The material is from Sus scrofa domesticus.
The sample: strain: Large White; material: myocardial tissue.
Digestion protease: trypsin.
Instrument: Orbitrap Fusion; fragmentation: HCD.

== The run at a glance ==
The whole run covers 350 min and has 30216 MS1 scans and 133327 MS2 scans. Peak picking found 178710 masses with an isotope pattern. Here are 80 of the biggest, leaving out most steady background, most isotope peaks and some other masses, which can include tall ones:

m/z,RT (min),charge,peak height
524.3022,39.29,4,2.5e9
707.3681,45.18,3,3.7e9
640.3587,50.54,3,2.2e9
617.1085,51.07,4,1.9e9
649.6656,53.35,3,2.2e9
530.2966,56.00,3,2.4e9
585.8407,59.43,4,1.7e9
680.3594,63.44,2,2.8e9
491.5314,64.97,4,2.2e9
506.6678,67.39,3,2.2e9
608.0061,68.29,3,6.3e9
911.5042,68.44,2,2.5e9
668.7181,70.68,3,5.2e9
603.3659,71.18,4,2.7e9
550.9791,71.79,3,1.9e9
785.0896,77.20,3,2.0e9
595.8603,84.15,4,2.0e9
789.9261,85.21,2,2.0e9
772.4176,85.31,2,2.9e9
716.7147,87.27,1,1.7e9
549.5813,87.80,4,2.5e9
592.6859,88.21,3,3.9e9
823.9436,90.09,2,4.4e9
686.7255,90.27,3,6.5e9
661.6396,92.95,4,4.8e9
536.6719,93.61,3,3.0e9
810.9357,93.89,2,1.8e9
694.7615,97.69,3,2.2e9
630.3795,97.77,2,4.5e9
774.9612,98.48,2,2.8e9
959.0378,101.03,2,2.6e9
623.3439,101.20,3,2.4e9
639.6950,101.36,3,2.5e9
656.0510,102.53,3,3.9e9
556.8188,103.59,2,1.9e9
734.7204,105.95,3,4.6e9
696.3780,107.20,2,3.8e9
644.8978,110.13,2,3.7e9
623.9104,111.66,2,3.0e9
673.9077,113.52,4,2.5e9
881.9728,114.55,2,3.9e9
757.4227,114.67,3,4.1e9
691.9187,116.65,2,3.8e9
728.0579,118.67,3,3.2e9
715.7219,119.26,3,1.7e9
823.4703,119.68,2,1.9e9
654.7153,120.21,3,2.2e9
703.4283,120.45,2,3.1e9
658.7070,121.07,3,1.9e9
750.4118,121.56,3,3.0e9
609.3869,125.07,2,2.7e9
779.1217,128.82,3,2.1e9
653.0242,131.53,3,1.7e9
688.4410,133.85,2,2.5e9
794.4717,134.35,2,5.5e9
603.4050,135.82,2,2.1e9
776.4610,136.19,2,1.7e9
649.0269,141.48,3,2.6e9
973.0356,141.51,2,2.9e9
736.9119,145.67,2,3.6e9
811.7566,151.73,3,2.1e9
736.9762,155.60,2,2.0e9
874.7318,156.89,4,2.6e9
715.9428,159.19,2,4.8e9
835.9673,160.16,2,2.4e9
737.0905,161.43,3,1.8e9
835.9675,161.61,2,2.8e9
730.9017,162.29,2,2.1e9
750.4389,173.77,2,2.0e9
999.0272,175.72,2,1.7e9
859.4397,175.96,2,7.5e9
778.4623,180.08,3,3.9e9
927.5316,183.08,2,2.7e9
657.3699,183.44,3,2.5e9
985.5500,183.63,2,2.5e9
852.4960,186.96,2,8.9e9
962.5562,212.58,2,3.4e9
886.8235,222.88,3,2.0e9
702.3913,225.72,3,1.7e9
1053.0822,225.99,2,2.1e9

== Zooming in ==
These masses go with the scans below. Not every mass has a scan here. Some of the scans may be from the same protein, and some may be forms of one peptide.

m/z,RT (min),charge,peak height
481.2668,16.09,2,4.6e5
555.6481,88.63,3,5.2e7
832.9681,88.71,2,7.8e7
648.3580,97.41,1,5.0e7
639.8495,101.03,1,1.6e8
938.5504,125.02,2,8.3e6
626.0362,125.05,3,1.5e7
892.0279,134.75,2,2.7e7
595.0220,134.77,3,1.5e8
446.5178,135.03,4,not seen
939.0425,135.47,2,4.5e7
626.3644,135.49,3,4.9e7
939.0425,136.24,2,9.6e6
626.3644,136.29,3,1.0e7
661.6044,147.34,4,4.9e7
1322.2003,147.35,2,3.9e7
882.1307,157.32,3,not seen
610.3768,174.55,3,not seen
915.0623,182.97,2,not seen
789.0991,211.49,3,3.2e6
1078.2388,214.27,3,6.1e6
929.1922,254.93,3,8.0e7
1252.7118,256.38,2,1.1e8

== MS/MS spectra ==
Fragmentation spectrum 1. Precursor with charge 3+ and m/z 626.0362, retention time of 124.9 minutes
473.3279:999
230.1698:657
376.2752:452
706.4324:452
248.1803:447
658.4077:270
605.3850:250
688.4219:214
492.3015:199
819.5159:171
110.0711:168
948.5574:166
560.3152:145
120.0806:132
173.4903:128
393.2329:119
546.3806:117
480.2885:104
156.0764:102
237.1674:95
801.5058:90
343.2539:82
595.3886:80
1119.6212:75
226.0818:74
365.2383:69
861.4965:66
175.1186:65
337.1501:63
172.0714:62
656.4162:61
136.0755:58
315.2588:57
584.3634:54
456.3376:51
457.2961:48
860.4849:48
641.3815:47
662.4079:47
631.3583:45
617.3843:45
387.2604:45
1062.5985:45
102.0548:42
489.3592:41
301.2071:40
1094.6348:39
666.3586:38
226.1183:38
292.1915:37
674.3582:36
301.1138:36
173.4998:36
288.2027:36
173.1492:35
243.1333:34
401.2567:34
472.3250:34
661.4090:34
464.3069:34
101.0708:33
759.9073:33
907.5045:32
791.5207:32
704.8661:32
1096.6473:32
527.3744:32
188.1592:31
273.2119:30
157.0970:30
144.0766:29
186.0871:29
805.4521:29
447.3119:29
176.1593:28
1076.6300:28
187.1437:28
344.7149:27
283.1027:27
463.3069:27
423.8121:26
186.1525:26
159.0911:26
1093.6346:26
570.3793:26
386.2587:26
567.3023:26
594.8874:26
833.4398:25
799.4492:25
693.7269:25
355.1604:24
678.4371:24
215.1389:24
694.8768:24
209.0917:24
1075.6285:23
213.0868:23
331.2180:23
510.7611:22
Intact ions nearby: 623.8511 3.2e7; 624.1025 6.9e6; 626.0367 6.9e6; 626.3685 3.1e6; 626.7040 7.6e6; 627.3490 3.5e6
Candidate: [TMT6plex]-YVLTIENGVGQPK[TMT6plex]
Est. probability: 0.99
Protein: Titin (A0A8D1CN76)
Peak assignments: 473.3279 (y2), 230.1698 (cleaved tag), 376.2752 (y1), 706.4324 (b4), 658.4077 (y4), 605.3850 (b3), 688.4219 (b4-H2O), 492.3015 (b2), 819.5159 (b5), 948.5574 (b6), 393.2329 (b1), 237.1674 (y2^2+), 801.5058 (b5-H2O), 1119.6212 (b8), 365.2383 (a1), 172.0714 (internal-NG), 136.0755 (Imm-Y), 584.3634 (y3-NH3), 641.3815 (y4-NH3), 1062.5985 (b7), 102.0548 (Imm-E), 226.1183 (internal-QP), 301.1138 (internal-ENG), 243.1333 (internal-IE), 464.3069 (a2), 101.0708 (Imm-Q), 791.5207 (a5), 157.0970 (internal-GV), 144.0766 (internal-NG-CO), 186.0871 (internal-GQ), 187.1437 (internal-LT-CO), 283.1027 (internal-ENG-H2O), 678.4371 (a4), 215.1389 (internal-LT)

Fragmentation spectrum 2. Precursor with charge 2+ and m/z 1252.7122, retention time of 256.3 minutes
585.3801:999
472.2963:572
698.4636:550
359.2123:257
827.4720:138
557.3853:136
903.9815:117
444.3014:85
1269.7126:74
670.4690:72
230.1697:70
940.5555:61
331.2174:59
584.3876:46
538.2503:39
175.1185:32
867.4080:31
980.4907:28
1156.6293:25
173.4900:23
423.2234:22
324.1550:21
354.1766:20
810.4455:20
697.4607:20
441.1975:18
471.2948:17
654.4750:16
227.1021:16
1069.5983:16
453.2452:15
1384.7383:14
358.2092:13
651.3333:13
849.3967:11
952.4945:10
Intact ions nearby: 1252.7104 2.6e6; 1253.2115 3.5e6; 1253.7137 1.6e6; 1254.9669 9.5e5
Candidate: [TMT6plex]-ELIIPPEVDLSEIPGAQVTVR
Est. probability: 0.99
Protein: Titin (A0A8D1CN76)
Peak assignments: 585.3801 (b3), 472.2963 (b2), 698.4636 (b4), 359.2123 (b1), 827.4720 (y8), 557.3853 (a3), 903.9815 (y17^2+), 444.3014 (a2), 1269.7126 (y12), 670.4690 (a4), 230.1697 (cleaved tag), 940.5555 (y9), 331.2174 (a1), 538.2503 (internal-PPEVD), 175.1185 (y1), 1156.6293 (y11), 423.2234 (internal-PPEV), 324.1550 (internal-PPE), 354.1766 (internal-PGAQ), 810.4455 (y8-NH3), 441.1975 (internal-PEVD), 227.1021 (internal-PE), 1069.5983 (y10), 453.2452 (internal-PGAQV), 1384.7383 (y13), 358.2092 (y3-NH3), 651.3333 (internal-PPEVDL)

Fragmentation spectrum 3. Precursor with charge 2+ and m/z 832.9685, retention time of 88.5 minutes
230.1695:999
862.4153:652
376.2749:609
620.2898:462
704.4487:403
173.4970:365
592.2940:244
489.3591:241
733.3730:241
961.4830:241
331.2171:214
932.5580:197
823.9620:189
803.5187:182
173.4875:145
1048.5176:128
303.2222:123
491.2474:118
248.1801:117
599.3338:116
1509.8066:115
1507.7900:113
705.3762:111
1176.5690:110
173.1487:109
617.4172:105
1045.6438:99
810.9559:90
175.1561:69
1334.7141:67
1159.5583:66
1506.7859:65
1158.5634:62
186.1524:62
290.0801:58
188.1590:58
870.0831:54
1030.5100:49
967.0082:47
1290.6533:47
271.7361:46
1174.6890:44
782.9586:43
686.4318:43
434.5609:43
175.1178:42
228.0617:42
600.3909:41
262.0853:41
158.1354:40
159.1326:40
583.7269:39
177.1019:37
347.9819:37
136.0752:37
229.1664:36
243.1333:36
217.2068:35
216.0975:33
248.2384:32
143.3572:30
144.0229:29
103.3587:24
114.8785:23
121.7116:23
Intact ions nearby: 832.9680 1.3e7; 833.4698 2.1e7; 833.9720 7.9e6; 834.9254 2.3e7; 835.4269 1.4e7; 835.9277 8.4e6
Candidate: [TMT6plex]-TC[Carbamidomethyl]EIEVSQLK[TMT6plex]
Est. probability: 0.99
Protein: Titin (A0A8D1CN76)
Peak assignments: 230.1695 (cleaved tag), 862.4153 (b5), 376.2749 (y1), 620.2898 (b3), 704.4487 (y4), 592.2940 (a3), 489.3591 (y2), 733.3730 (b4), 961.4830 (b6), 331.2171 (b1), 932.5580 (y6), 823.9620 (parent-H2O^2+), 803.5187 (y5), 1048.5176 (b7), 303.2222 (a1), 491.2474 (b2), 705.3762 (a4), 1176.5690 (b8), 617.4172 (y3), 1045.6438 (y7), 1334.7141 (y9), 1159.5583 (b8-H2O iso1), 1158.5634 (b8-H2O), 290.0801 (internal-C[Carbamidomethyl]E), 1030.5100 (b7-H2O), 1174.6890 (y8), 686.4318 (y4-H2O), 600.3909 (y3-NH3), 262.0853 (internal-C[Carbamidomethyl]E-CO), 243.1333 (internal-EI), 216.0975 (internal-SQ)

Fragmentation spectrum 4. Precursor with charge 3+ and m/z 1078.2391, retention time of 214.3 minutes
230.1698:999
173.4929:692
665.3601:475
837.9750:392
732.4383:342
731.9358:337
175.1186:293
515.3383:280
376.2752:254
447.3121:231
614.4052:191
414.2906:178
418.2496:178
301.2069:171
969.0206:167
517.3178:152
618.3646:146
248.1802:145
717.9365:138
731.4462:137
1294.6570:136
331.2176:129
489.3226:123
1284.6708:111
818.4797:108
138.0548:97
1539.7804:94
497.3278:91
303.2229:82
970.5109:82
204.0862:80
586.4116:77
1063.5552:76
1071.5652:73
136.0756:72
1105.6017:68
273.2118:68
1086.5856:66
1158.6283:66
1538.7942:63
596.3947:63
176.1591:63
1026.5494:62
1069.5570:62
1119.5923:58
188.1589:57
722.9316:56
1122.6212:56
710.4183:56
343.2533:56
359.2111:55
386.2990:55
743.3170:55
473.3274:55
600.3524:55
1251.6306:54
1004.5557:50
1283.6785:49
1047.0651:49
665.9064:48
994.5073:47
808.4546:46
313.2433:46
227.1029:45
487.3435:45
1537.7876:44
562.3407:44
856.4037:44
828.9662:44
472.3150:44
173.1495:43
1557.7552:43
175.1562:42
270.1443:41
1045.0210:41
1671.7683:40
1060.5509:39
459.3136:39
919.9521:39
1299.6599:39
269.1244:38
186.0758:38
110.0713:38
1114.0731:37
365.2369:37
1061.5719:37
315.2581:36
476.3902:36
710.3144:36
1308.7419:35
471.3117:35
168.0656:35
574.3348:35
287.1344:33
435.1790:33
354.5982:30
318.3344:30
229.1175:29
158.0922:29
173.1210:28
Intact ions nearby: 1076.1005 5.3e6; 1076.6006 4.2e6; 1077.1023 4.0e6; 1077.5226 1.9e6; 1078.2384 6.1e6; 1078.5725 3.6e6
Candidate: [TMT6plex]-TSVTLSWTK[TMT6plex]PDFDGGSVITDYVVER picked at isotope +2
Est. probability: 0.99
Protein: Titin (A0A8D1CN76)
Peak assignments: 230.1698 (cleaved tag), 665.3601 (y5), 837.9750 (b11^2+), 732.4383 (b9^2+ iso1), 731.9358 (b9^2+), 175.1186 (y1), 418.2496 (b2), 969.0206 (b13^2+), 517.3178 (b3), 618.3646 (b4), 731.4462 (b5), 1294.6570 (y12), 331.2176 (b1), 489.3226 (a3), 818.4797 (b6), 303.2229 (a1), 1063.5552 (y17^2+), 1071.5652 (parent-H2O^3+), 136.0756 (Imm-Y), 1105.6017 (b8), 1069.5570 (b16^2+), 722.9316 (b9-H2O^2+), 600.3524 (b4-H2O), 1004.5557 (b7), 1283.6785 (b20^2+), 994.5073 (y8), 828.9662 (b11-H2O^2+), 1671.7683 (y15), 1060.5509 (b16-H2O^2+), 1114.0731 (y18^2+), 287.1344 (y2-NH3), 158.0922 (y1-NH3)

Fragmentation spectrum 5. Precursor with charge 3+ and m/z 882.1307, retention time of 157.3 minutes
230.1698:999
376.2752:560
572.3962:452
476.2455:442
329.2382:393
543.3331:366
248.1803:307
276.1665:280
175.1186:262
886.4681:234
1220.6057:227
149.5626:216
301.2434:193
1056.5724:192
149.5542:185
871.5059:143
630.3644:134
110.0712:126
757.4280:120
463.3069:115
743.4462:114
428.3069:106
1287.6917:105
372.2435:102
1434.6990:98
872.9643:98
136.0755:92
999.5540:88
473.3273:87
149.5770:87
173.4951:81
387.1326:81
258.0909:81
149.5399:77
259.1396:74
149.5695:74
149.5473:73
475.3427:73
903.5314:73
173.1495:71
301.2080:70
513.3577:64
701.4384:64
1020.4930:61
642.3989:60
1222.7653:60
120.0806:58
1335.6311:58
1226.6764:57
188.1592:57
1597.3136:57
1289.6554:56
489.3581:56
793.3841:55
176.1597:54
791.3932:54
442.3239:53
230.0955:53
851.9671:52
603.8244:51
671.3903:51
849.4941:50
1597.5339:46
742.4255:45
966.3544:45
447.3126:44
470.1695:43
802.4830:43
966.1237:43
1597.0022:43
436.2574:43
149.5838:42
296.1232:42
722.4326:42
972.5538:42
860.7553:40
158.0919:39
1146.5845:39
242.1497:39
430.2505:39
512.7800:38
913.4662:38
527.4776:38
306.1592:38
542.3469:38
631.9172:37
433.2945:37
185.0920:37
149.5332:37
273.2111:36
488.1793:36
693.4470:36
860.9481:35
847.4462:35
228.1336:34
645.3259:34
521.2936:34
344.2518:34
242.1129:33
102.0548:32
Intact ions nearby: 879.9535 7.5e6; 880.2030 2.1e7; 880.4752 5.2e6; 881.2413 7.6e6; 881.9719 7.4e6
Candidate: [TMT6plex]-VLAEN[Deamidated]EIGIGEPC[Carbamidomethyl]ETTEPVK[TMT6plex]
Est. probability: 0.99
Protein: Titin (A0A8D1CN76)
Peak assignments: 230.1698 (cleaved tag), 376.2752 (y1), 572.3962 (y3), 329.2382 (b1), 886.4681 (b6), 301.2434 (a1), 1056.5724 (b8), 757.4280 (b5), 999.5540 (b7), 387.1326 (internal-EPC[Carbamidomethyl]), 475.3427 (y2), 903.5314 (y6), 513.3577 (b3), 701.4384 (y4), 642.3989 (b4), 1226.6764 (b10), 1289.6554 (y9), 442.3239 (b2), 802.4830 (y5), 488.1793 (internal-PC[Carbamidomethyl]ET), 228.1336 (internal-GIG), 645.3259 (y9^2+), 102.0548 (Imm-E)

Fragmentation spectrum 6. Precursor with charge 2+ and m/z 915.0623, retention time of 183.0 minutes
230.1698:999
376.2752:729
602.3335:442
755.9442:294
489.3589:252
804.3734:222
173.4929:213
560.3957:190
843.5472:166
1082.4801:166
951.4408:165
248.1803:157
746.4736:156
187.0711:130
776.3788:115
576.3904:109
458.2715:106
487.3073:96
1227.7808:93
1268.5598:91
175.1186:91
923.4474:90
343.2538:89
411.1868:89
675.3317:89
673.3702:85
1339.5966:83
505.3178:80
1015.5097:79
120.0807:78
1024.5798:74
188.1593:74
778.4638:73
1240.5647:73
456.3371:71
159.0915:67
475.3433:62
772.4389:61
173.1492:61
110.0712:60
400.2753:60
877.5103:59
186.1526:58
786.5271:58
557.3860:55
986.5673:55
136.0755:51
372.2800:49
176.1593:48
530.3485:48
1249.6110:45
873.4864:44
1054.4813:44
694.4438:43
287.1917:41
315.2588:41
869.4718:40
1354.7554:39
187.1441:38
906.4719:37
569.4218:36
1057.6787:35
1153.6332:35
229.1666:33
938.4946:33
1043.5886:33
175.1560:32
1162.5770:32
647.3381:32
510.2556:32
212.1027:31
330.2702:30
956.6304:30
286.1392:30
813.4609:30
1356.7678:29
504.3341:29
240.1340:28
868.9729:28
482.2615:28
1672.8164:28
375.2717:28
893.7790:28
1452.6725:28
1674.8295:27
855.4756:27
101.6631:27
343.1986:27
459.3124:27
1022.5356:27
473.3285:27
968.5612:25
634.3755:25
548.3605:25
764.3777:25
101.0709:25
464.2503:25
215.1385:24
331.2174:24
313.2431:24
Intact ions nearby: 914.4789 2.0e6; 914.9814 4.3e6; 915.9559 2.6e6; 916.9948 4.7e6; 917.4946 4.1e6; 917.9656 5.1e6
Candidate: [TMT6plex]-GLSDAVTIGPITVK[TMT6plex]
Est. probability: 0.99
Protein: Titin (A0A8D1CN76)
Peak assignments: 230.1698 (cleaved tag), 376.2752 (y1), 602.3335 (b4), 843.5472 (y6), 576.3904 (y3), 487.3073 (b3), 1227.7808 (y10), 673.3702 (b5), 475.3433 (y2), 772.4389 (b6), 400.2753 (b2), 786.5271 (y5), 986.5673 (b8), 372.2800 (a2), 873.4864 (b7), 287.1917 (b1), 1057.6787 (y8), 1043.5886 (b9), 956.6304 (y7), 286.1392 (internal-DAV), 855.4756 (b7-H2O), 459.3124 (a3), 968.5612 (b8-H2O)

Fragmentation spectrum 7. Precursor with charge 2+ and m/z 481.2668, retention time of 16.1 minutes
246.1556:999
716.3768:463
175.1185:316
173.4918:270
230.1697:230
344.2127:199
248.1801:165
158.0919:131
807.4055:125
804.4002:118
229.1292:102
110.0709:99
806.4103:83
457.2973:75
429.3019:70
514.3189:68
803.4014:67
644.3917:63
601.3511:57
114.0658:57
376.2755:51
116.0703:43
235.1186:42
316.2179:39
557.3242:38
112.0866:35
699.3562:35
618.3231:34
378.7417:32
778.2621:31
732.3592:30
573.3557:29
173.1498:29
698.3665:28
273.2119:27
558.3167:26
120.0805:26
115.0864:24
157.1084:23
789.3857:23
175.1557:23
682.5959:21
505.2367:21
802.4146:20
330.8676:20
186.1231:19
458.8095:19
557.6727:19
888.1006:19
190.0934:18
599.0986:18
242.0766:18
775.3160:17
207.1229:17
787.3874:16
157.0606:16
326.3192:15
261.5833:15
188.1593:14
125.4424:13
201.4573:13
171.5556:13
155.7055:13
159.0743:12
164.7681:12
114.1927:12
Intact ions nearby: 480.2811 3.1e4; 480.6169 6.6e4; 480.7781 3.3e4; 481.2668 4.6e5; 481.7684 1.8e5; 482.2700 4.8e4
Candidate: [TMT6plex]-NLGSDAR
Est. probability: 0.99
Protein: Titin (A0A8D1CN76)
Peak assignments: 246.1556 (y2), 716.3768 (b5), 175.1185 (y1), 230.1697 (cleaved tag), 344.2127 (b1), 158.0919 (y1-NH3), 229.1292 (y2-NH3), 457.2973 (b2), 429.3019 (a2), 514.3189 (b3), 601.3511 (b4), 316.2179 (a1), 112.0866 (Imm-R-NH3), 699.3562 (b5-NH3), 618.3231 (y6), 573.3557 (a4), 698.3665 (b5-H2O), 157.1084 (y1-H2O), 505.2367 (y5)

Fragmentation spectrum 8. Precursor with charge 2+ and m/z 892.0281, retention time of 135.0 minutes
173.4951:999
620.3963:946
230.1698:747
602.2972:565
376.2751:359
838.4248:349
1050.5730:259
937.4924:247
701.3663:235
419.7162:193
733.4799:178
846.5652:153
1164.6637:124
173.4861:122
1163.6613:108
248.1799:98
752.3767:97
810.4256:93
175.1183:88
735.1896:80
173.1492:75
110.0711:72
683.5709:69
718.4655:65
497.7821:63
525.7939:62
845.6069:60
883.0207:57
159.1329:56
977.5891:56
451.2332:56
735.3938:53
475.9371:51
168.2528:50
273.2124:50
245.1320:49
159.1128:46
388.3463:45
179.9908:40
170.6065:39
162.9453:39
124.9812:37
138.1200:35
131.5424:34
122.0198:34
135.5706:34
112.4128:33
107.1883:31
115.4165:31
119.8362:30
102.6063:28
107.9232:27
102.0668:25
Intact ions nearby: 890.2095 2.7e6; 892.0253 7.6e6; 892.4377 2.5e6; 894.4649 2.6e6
Candidate: [TMT6plex]-AGEDVHVLIPFK[TMT6plex]
Est. probability: 0.99
Protein: Titin (A0A8D1CN76)
Peak assignments: 620.3963 (y3), 230.1698 (cleaved tag), 602.2972 (b4), 376.2751 (y1), 838.4248 (b6), 1050.5730 (b8), 937.4924 (b7), 701.3663 (b5), 419.7162 (b6^2+), 733.4799 (y4), 846.5652 (y5), 1164.6637 (b9 iso1), 1163.6613 (b9), 810.4256 (a6), 110.0711 (Imm-H), 525.7939 (b8^2+), 883.0207 (parent-H2O^2+), 451.2332 (internal-DVHV), 273.2124 (a1)

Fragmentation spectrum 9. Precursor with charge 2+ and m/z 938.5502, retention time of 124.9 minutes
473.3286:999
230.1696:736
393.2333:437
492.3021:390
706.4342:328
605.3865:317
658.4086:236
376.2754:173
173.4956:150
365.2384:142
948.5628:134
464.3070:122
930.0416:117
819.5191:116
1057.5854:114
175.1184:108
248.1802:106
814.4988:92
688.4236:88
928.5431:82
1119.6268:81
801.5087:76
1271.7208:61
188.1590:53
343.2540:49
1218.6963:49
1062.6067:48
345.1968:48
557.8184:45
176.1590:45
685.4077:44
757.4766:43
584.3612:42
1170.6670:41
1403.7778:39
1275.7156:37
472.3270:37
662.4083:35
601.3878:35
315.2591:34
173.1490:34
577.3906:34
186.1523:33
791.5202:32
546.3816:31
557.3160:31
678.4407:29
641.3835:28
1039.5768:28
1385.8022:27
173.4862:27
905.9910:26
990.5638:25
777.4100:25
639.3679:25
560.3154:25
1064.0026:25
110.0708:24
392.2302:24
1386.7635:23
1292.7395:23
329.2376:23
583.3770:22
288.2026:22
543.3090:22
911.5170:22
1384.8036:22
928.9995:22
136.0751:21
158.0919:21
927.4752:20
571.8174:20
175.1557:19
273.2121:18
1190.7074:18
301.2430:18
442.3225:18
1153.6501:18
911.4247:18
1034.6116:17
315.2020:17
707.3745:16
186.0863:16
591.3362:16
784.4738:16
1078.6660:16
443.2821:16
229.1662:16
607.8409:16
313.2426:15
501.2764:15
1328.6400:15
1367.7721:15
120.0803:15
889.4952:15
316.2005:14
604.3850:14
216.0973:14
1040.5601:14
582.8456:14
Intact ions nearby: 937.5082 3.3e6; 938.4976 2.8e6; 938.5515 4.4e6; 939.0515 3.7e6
The same neutral mass as scan 1, at another charge and at about the same time. Recurring here: that scan's b4, b5, b6, b7, b8, y1, y2 and y4.
Candidate: [TMT6plex]-YVLTIENGVGQPK[TMT6plex]
Est. probability: 0.99
Protein: Titin (A0A8D1CN76)
Peak assignments: 473.3286 (y2), 230.1696 (cleaved tag), 393.2333 (b1), 492.3021 (b2), 706.4342 (b4), 605.3865 (b3), 658.4086 (y4), 376.2754 (y1), 365.2384 (a1), 948.5628 (b6), 464.3070 (a2), 930.0416 (parent-NH3^2+), 819.5191 (b5), 1057.5854 (y8), 814.4988 (y6), 688.4236 (b4-H2O), 928.5431 (y7), 1119.6268 (b8), 801.5087 (b5-H2O), 1271.7208 (y10), 1218.6963 (b9), 1062.6067 (b7), 757.4766 (y5), 584.3612 (y3-NH3), 1170.6670 (y9), 1403.7778 (b11), 1275.7156 (b10), 601.3878 (y3), 577.3906 (a3), 791.5202 (a5), 678.4407 (a4), 641.3835 (y4-NH3), 1039.5768 (y8-H2O), 1385.8022 (y11 iso1), 583.3770 (y3-H2O), 911.5170 (y7-NH3), 1384.8036 (y11), 136.0751 (Imm-Y), 158.0919 (internal-GQ-CO), 1190.7074 (a9), 1153.6501 (y9-NH3), 1034.6116 (a7), 186.0863 (internal-GQ), 1367.7721 (y11-NH3), 1040.5601 (y8-NH3)

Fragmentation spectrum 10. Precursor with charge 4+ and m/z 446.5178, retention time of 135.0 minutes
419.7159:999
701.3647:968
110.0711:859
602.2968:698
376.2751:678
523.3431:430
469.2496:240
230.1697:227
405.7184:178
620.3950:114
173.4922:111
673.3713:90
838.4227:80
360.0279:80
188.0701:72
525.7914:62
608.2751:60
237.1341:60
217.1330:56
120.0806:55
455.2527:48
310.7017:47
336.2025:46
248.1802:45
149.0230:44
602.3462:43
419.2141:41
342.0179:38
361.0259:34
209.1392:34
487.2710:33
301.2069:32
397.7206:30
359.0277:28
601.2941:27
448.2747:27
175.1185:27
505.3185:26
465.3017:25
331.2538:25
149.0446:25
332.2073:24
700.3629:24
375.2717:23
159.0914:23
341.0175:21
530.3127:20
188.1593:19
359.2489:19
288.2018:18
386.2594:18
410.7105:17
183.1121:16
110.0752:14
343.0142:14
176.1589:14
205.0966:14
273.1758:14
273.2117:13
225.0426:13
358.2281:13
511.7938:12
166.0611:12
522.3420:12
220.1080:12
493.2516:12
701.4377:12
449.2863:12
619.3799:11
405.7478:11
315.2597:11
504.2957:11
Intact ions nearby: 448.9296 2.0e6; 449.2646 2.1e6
Same neutral mass as scan 8, in a different charge state and at about the same time. Recurring here: scan 8's b4, b5, b6, b6^2+, b8^2+, y1 and y3.
Candidate: [TMT6plex]-AGEDVHVLIPFK[TMT6plex]
Est. probability: 0.99
Protein: Titin (A0A8D1CN76)
Peak assignments: 419.7159 (b6^2+), 701.3647 (b5), 110.0711 (Imm-H), 602.2968 (b4), 376.2751 (y1), 523.3431 (y2), 469.2496 (b7^2+), 230.1697 (cleaved tag), 620.3950 (y3), 673.3713 (a5), 838.4227 (b6), 525.7914 (b8^2+), 237.1341 (internal-VH), 120.0806 (Imm-F), 310.7017 (y3^2+), 336.2025 (internal-VHV), 209.1392 (internal-VH-CO), 487.2710 (b3), 301.2069 (b1), 359.2489 (y1-NH3), 410.7105 (b6-H2O^2+), 273.2117 (a1), 358.2281 (b2), 449.2863 (internal-VHVL)

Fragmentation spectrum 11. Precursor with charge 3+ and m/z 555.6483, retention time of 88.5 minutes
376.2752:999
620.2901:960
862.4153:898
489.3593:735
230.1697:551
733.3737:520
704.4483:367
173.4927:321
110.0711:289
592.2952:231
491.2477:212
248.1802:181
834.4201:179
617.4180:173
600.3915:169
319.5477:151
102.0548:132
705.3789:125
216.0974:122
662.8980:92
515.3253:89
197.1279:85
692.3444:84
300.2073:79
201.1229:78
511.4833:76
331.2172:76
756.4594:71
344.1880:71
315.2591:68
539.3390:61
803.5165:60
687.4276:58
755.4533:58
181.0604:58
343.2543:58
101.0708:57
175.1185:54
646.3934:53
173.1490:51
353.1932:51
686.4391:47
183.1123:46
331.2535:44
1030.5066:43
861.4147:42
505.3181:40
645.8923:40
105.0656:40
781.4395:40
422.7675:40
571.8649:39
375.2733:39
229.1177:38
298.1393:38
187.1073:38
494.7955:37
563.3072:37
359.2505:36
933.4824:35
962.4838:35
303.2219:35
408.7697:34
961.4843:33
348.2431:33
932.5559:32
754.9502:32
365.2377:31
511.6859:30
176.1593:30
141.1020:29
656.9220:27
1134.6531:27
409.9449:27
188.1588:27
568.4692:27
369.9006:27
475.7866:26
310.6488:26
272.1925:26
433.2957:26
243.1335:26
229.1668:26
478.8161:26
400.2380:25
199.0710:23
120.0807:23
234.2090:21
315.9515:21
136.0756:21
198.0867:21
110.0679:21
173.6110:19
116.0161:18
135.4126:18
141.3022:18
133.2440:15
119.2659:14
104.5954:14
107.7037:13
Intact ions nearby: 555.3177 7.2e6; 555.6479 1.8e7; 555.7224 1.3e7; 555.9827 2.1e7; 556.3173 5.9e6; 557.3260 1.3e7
The same neutral mass as scan 3, at another charge and at about the same time. Shared peaks include scan 3's b5, b6, y1, y2, y3, y4, y5 and y6.
Candidate: [TMT6plex]-TC[Carbamidomethyl]EIEVSQLK[TMT6plex]
Est. probability: 0.99
Protein: Titin (A0A8D1CN76)
Peak assignments: 376.2752 (y1), 620.2901 (b3), 862.4153 (b5), 489.3593 (y2), 230.1697 (cleaved tag), 733.3737 (b4), 704.4483 (y4), 592.2952 (a3), 491.2477 (b2), 834.4201 (a5), 617.4180 (y3), 600.3915 (y3-NH3), 102.0548 (Imm-E), 705.3789 (a4), 216.0974 (internal-SQ), 201.1229 (internal-EV-CO), 331.2172 (b1), 803.5165 (y5), 687.4276 (y4-NH3), 101.0708 (Imm-Q), 686.4391 (y4-H2O), 1030.5066 (b7-H2O), 229.1177 (internal-EV), 187.1073 (internal-VS), 359.2505 (y1-NH3), 962.4838 (b6 iso1), 303.2219 (a1), 961.4843 (b6), 932.5559 (y6), 243.1335 (internal-EI), 198.0867 (internal-SQ-H2O)

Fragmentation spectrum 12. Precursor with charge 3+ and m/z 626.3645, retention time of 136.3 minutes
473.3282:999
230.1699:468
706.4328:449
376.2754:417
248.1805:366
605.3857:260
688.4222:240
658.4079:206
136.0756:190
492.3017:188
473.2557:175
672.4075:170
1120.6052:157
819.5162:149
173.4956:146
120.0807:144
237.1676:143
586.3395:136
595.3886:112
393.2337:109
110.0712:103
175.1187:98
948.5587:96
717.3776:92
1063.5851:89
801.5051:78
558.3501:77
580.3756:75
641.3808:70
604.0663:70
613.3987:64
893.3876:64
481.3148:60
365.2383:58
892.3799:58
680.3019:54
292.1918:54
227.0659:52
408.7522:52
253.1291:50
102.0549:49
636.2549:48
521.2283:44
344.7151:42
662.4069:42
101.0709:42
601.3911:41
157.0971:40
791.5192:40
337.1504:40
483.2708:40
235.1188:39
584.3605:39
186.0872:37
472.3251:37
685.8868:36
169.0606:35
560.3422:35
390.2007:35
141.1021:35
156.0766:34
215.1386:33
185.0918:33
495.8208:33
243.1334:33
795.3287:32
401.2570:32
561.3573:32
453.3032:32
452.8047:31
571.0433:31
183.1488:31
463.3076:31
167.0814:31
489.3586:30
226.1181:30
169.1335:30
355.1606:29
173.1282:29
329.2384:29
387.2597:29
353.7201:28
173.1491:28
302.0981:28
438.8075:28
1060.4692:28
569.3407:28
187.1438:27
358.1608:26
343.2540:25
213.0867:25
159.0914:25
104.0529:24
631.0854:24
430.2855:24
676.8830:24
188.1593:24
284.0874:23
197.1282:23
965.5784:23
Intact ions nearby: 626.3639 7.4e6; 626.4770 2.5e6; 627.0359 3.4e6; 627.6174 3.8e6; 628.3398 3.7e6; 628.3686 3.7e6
Relative to scan 1, this peptide measures about 0.98 Da heavier. Recurring here: scan 1's b3, b4, b5, b6, y1, y2, y2^2+ and y4. Shifted by that mass: that scan's b7 to 1063.5851, b8 to 1120.6052.
Candidate: [TMT6plex]-YVLTIEN[Deamidated]GVGQPK[TMT6plex]
Est. probability: 0.99
Protein: Titin (A0A8D1CN76)
Peak assignments: 473.3282 (y2), 230.1699 (cleaved tag), 706.4328 (b4), 376.2754 (y1), 605.3857 (b3), 688.4222 (b4-H2O), 658.4079 (y4), 136.0756 (Imm-Y), 492.3017 (b2), 1120.6052 (b8), 819.5162 (b5), 237.1676 (y2^2+), 393.2337 (b1), 948.5587 (b6), 1063.5851 (b7), 801.5051 (b5-H2O), 641.3808 (y4-NH3), 365.2383 (a1), 102.0549 (Imm-E), 101.0709 (Imm-Q), 601.3911 (y3), 157.0971 (internal-GV), 791.5192 (a5), 584.3605 (y3-NH3), 186.0872 (internal-GQ), 215.1386 (internal-LT), 243.1334 (internal-IE), 226.1181 (internal-QP), 302.0981 (internal-EN[Deamidated]G), 187.1438 (internal-LT-CO), 358.1608 (internal-IEN[Deamidated]), 284.0874 (internal-EN[Deamidated]G-H2O), 197.1282 (internal-LT-H2O)

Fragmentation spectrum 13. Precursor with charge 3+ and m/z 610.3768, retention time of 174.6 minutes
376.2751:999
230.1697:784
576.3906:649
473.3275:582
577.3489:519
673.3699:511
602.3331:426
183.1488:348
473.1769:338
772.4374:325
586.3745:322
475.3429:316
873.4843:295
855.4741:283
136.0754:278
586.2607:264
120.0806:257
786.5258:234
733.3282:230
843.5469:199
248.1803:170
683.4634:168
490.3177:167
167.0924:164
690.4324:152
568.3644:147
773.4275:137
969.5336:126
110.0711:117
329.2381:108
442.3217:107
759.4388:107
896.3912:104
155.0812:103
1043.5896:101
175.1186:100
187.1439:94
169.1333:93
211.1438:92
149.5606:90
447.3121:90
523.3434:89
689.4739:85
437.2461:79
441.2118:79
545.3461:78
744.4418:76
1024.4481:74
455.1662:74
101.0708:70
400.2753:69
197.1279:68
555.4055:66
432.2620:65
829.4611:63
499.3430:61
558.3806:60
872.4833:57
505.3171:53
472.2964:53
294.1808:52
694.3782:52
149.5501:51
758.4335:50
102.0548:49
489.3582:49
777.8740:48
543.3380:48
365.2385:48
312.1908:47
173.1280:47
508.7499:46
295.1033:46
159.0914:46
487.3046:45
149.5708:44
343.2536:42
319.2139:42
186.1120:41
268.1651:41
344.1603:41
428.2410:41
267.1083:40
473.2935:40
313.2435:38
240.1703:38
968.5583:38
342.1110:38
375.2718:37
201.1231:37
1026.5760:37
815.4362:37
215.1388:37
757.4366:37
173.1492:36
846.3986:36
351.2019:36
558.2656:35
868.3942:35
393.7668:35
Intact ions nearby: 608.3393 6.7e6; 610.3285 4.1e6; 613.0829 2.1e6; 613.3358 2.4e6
Same neutral mass as scan 6, in a different charge state, but 8 min earlier. The peaks in common include scan 6's b6, b7, b9, y1, y2, y3, y5 and y6.
Candidate: [TMT6plex]-GLSDAVTIGPITVK[TMT6plex]
Est. probability: 0.99
Protein: Titin (A0A8D1CN76)
Peak assignments: 376.2751 (y1), 230.1697 (cleaved tag), 576.3906 (y3), 673.3699 (b5), 602.3331 (b4), 772.4374 (b6), 475.3429 (y2), 873.4843 (b7), 855.4741 (b7-H2O), 786.5258 (y5), 843.5469 (y6), 1043.5896 (b9), 689.4739 (y4), 744.4418 (a6), 400.2753 (b2), 558.3806 (y3-H2O), 294.1808 (internal-PIT-H2O), 312.1908 (internal-PIT), 487.3046 (b3), 268.1651 (internal-IGP), 968.5583 (b8-H2O), 393.7668 (y5^2+)

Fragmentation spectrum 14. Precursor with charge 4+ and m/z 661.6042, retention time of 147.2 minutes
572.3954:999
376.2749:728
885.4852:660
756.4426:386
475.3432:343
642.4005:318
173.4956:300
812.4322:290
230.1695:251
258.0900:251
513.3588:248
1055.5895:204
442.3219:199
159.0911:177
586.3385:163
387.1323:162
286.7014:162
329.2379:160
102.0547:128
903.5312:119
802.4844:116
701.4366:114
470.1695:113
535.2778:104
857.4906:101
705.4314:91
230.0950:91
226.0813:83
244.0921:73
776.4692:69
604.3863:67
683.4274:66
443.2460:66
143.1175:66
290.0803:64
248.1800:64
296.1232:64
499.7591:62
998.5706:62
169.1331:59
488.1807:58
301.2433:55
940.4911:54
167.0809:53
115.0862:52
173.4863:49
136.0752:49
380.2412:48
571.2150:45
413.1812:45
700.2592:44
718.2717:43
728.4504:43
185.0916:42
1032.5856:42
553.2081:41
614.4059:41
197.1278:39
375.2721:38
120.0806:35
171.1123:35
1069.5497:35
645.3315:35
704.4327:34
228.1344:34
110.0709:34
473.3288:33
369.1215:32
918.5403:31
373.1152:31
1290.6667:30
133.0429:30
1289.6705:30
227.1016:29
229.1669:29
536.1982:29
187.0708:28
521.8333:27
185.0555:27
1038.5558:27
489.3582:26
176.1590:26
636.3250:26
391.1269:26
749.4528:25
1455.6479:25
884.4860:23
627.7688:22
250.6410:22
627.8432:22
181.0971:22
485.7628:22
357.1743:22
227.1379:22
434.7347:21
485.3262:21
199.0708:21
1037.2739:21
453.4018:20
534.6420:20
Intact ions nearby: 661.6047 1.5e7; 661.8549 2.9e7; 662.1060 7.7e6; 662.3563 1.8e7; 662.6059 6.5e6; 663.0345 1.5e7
Against scan 5, this peptide measures about 0.98 Da lighter. The peaks in common include that scan's b4, y1, y2, y3, y4, y5, y6 and y9^2+. Shifted by that mass: scan 5's b5 to 756.4426, b6 to 885.4852, b7 to 998.5706, b8 to 1055.5895.
Candidate: [TMT6plex]-VLAENEIGIGEPC[Carbamidomethyl]ETTEPVK[TMT6plex]
Est. probability: 0.99
Protein: Titin (A0A8D1CN76)
Peak assignments: 572.3954 (y3), 376.2749 (y1), 885.4852 (b6), 756.4426 (b5), 475.3432 (y2), 642.4005 (b4), 230.1695 (cleaved tag), 258.0900 (internal-PC[Carbamidomethyl]), 513.3588 (b3), 1055.5895 (b8), 442.3219 (b2), 387.1323 (internal-EPC[Carbamidomethyl]), 286.7014 (y3^2+), 329.2379 (b1), 102.0547 (Imm-E), 903.5312 (y6), 802.4844 (y5), 701.4366 (y4), 857.4906 (a6), 230.0950 (internal-PC[Carbamidomethyl]-CO), 226.0813 (internal-EN-H2O), 244.0921 (internal-EN), 683.4274 (y4-H2O), 143.1175 (internal-IG-CO), 290.0803 (internal-C[Carbamidomethyl]E), 998.5706 (b7), 169.1331 (internal-PV-CO), 488.1807 (internal-PC[Carbamidomethyl]ET), 301.2433 (a1), 718.2717 (internal-PC[Carbamidomethyl]ETTE), 728.4504 (a5), 614.4059 (a4), 197.1278 (internal-PV), 171.1123 (internal-IG), 645.3315 (y9^2+), 228.1344 (internal-GIG), 369.1215 (internal-EPC[Carbamidomethyl]-H2O), 373.1152 (internal-C[Carbamidomethyl]ET-H2O), 133.0429 (Imm-C(cam)), 227.1016 (internal-EP), 187.0708 (internal-GE), 1038.5558 (b8-NH3), 636.3250 (y9-H2O^2+), 391.1269 (internal-C[Carbamidomethyl]ET), 357.1743 (internal-NEI)

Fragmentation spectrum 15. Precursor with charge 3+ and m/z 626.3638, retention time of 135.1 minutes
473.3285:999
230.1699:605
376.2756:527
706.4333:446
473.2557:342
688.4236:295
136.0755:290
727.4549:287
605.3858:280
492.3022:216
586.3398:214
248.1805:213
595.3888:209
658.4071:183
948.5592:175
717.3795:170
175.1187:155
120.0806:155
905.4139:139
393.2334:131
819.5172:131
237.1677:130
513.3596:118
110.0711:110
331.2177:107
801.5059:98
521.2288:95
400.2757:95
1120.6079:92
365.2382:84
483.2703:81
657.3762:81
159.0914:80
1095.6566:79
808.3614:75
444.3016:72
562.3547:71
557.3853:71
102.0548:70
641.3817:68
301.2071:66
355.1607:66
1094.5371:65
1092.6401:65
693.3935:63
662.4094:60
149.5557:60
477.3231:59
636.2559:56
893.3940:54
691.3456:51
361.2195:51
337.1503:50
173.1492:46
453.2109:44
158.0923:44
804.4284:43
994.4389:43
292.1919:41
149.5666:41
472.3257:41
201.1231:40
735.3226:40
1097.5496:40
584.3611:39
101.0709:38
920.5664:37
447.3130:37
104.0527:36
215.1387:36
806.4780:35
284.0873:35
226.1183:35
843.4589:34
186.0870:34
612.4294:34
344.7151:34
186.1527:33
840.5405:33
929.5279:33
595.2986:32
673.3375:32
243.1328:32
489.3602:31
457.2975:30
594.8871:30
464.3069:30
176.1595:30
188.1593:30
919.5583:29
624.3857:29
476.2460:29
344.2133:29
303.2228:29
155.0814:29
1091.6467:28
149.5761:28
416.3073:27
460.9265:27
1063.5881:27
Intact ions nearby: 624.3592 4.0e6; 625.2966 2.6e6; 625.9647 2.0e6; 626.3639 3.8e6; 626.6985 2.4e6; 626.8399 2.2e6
The same precursor as scan 12. Shared peaks include that scan's b5, b6, b7, b8, y1, y2, y2^2+ and y4.
Candidate: [TMT6plex]-YVLTIEN[Deamidated]GVGQPK[TMT6plex]
Est. probability: 0.99
Protein: Titin (A0A8D1CN76)
Peak assignments: 473.3285 (y2), 230.1699 (cleaved tag), 376.2756 (y1), 706.4333 (b4), 688.4236 (b4-H2O), 136.0755 (Imm-Y), 605.3858 (b3), 492.3022 (b2), 658.4071 (y4), 948.5592 (b6), 393.2334 (b1), 819.5172 (b5), 237.1677 (y2^2+), 801.5059 (b5-H2O), 1120.6079 (b8), 365.2382 (a1), 102.0548 (Imm-E), 641.3817 (y4-NH3), 693.3935 (y11^2+), 158.0923 (internal-GQ-CO), 584.3611 (y3-NH3), 101.0709 (Imm-Q), 920.5664 (a6), 215.1387 (internal-LT), 226.1183 (internal-QP), 186.0870 (internal-GQ), 929.5279 (y7), 243.1328 (internal-IE), 464.3069 (a2), 1063.5881 (b7)

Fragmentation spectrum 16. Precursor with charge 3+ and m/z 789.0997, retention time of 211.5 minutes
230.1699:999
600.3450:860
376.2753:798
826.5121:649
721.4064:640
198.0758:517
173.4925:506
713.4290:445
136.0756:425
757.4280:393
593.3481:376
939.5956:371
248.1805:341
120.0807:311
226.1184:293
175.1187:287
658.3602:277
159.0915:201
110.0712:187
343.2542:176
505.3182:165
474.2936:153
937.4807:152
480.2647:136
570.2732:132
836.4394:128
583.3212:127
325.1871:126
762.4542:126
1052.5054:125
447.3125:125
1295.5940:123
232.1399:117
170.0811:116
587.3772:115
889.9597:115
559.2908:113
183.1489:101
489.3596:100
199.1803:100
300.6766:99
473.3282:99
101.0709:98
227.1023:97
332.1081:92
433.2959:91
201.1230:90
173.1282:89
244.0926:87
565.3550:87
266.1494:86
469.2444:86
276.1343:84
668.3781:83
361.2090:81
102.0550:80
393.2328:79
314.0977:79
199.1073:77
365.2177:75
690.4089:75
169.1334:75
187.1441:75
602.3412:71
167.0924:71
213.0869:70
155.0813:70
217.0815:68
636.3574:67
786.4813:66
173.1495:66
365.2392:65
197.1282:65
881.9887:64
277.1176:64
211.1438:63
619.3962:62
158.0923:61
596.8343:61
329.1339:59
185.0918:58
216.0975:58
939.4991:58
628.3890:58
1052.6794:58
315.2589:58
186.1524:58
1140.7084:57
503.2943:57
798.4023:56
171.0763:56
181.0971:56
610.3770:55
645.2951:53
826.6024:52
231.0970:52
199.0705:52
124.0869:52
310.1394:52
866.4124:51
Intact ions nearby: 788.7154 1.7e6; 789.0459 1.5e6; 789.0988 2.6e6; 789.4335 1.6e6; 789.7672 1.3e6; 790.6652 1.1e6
Candidate: [TMT6plex]-YSIQN[Deamidated]TDSSSLLIIPQVTR
Est. probability: 0.99
Protein: Titin (A0A8D1CN76)
Peak assignments: 230.1699 (cleaved tag), 600.3450 (y5), 826.5121 (y7), 721.4064 (b4), 713.4290 (y6), 136.0756 (Imm-Y), 593.3481 (b3), 939.5956 (y8), 175.1187 (y1), 937.4807 (b6), 480.2647 (b2), 836.4394 (b5), 583.3212 (y5-NH3), 325.1871 (internal-PQV), 1052.5054 (b7), 1295.5940 (b10-H2O), 300.6766 (y5^2+), 101.0709 (Imm-Q), 332.1081 (internal-N[Deamidated]TD), 565.3550 (a3), 393.2328 (b1), 314.0977 (internal-N[Deamidated]TD-H2O), 365.2392 (a1), 158.0923 (y1-NH3), 1052.6794 (y9), 503.2943 (y4)

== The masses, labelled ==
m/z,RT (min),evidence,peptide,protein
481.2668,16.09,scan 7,[TMT6plex]-NLGSDAR,Titin (A0A8D1CN76)
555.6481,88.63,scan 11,[TMT6plex]-TC[Carbamidomethyl]EIEVSQLK[TMT6plex],Titin (A0A8D1CN76)
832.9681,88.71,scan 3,[TMT6plex]-TC[Carbamidomethyl]EIEVSQLK[TMT6plex],Titin (A0A8D1CN76)
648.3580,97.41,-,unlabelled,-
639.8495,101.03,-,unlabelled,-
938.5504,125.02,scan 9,[TMT6plex]-YVLTIENGVGQPK[TMT6plex],Titin (A0A8D1CN76)
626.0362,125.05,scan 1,[TMT6plex]-YVLTIENGVGQPK[TMT6plex],Titin (A0A8D1CN76)
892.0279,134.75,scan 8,[TMT6plex]-AGEDVHVLIPFK[TMT6plex],Titin (A0A8D1CN76)
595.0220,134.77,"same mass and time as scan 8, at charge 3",[TMT6plex]-AGEDVHVLIPFK[TMT6plex],Titin (A0A8D1CN76)
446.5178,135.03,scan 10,[TMT6plex]-AGEDVHVLIPFK[TMT6plex],Titin (A0A8D1CN76)
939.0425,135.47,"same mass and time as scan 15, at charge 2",[TMT6plex]-YVLTIEN[Deamidated]GVGQPK[TMT6plex],Titin (A0A8D1CN76)
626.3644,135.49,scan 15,[TMT6plex]-YVLTIEN[Deamidated]GVGQPK[TMT6plex],Titin (A0A8D1CN76)
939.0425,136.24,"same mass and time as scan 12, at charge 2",[TMT6plex]-YVLTIEN[Deamidated]GVGQPK[TMT6plex],Titin (A0A8D1CN76)
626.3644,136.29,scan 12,[TMT6plex]-YVLTIEN[Deamidated]GVGQPK[TMT6plex],Titin (A0A8D1CN76)
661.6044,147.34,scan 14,[TMT6plex]-VLAENEIGIGEPC[Carbamidomethyl]ETTEPVK[TMT6plex],Titin (A0A8D1CN76)
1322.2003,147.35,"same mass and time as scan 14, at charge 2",[TMT6plex]-VLAENEIGIGEPC[Carbamidomethyl]ETTEPVK[TMT6plex],Titin (A0A8D1CN76)
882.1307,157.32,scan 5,[TMT6plex]-VLAEN[Deamidated]EIGIGEPC[Carbamidomethyl]ETTEPVK[TMT6plex],Titin (A0A8D1CN76)
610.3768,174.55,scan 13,[TMT6plex]-GLSDAVTIGPITVK[TMT6plex],Titin (A0A8D1CN76)
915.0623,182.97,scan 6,[TMT6plex]-GLSDAVTIGPITVK[TMT6plex],Titin (A0A8D1CN76)
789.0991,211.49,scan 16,[TMT6plex]-YSIQN[Deamidated]TDSSSLLIIPQVTR,Titin (A0A8D1CN76)
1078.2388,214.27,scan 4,[TMT6plex]-TSVTLSWTK[TMT6plex]PDFDGGSVITDYVVER picked at isotope +2,Titin (A0A8D1CN76)
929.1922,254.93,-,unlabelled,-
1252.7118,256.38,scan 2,[TMT6plex]-ELIIPPEVDLSEIPGAQVTVR,Titin (A0A8D1CN76)

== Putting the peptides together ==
- Scans 1, 2, 3, 4, 5, 6, 7, 8, 9, 10, 11, 12, 13, 14, 15 and 16: 9 peptides of Titin (A0A8D1CN76). These scans cover residues 20882-20893, 20908-20933, 20939-20951, 21036-21055, 21074-21098, 21114-21123 and 21139-21173 of its 27023 residues.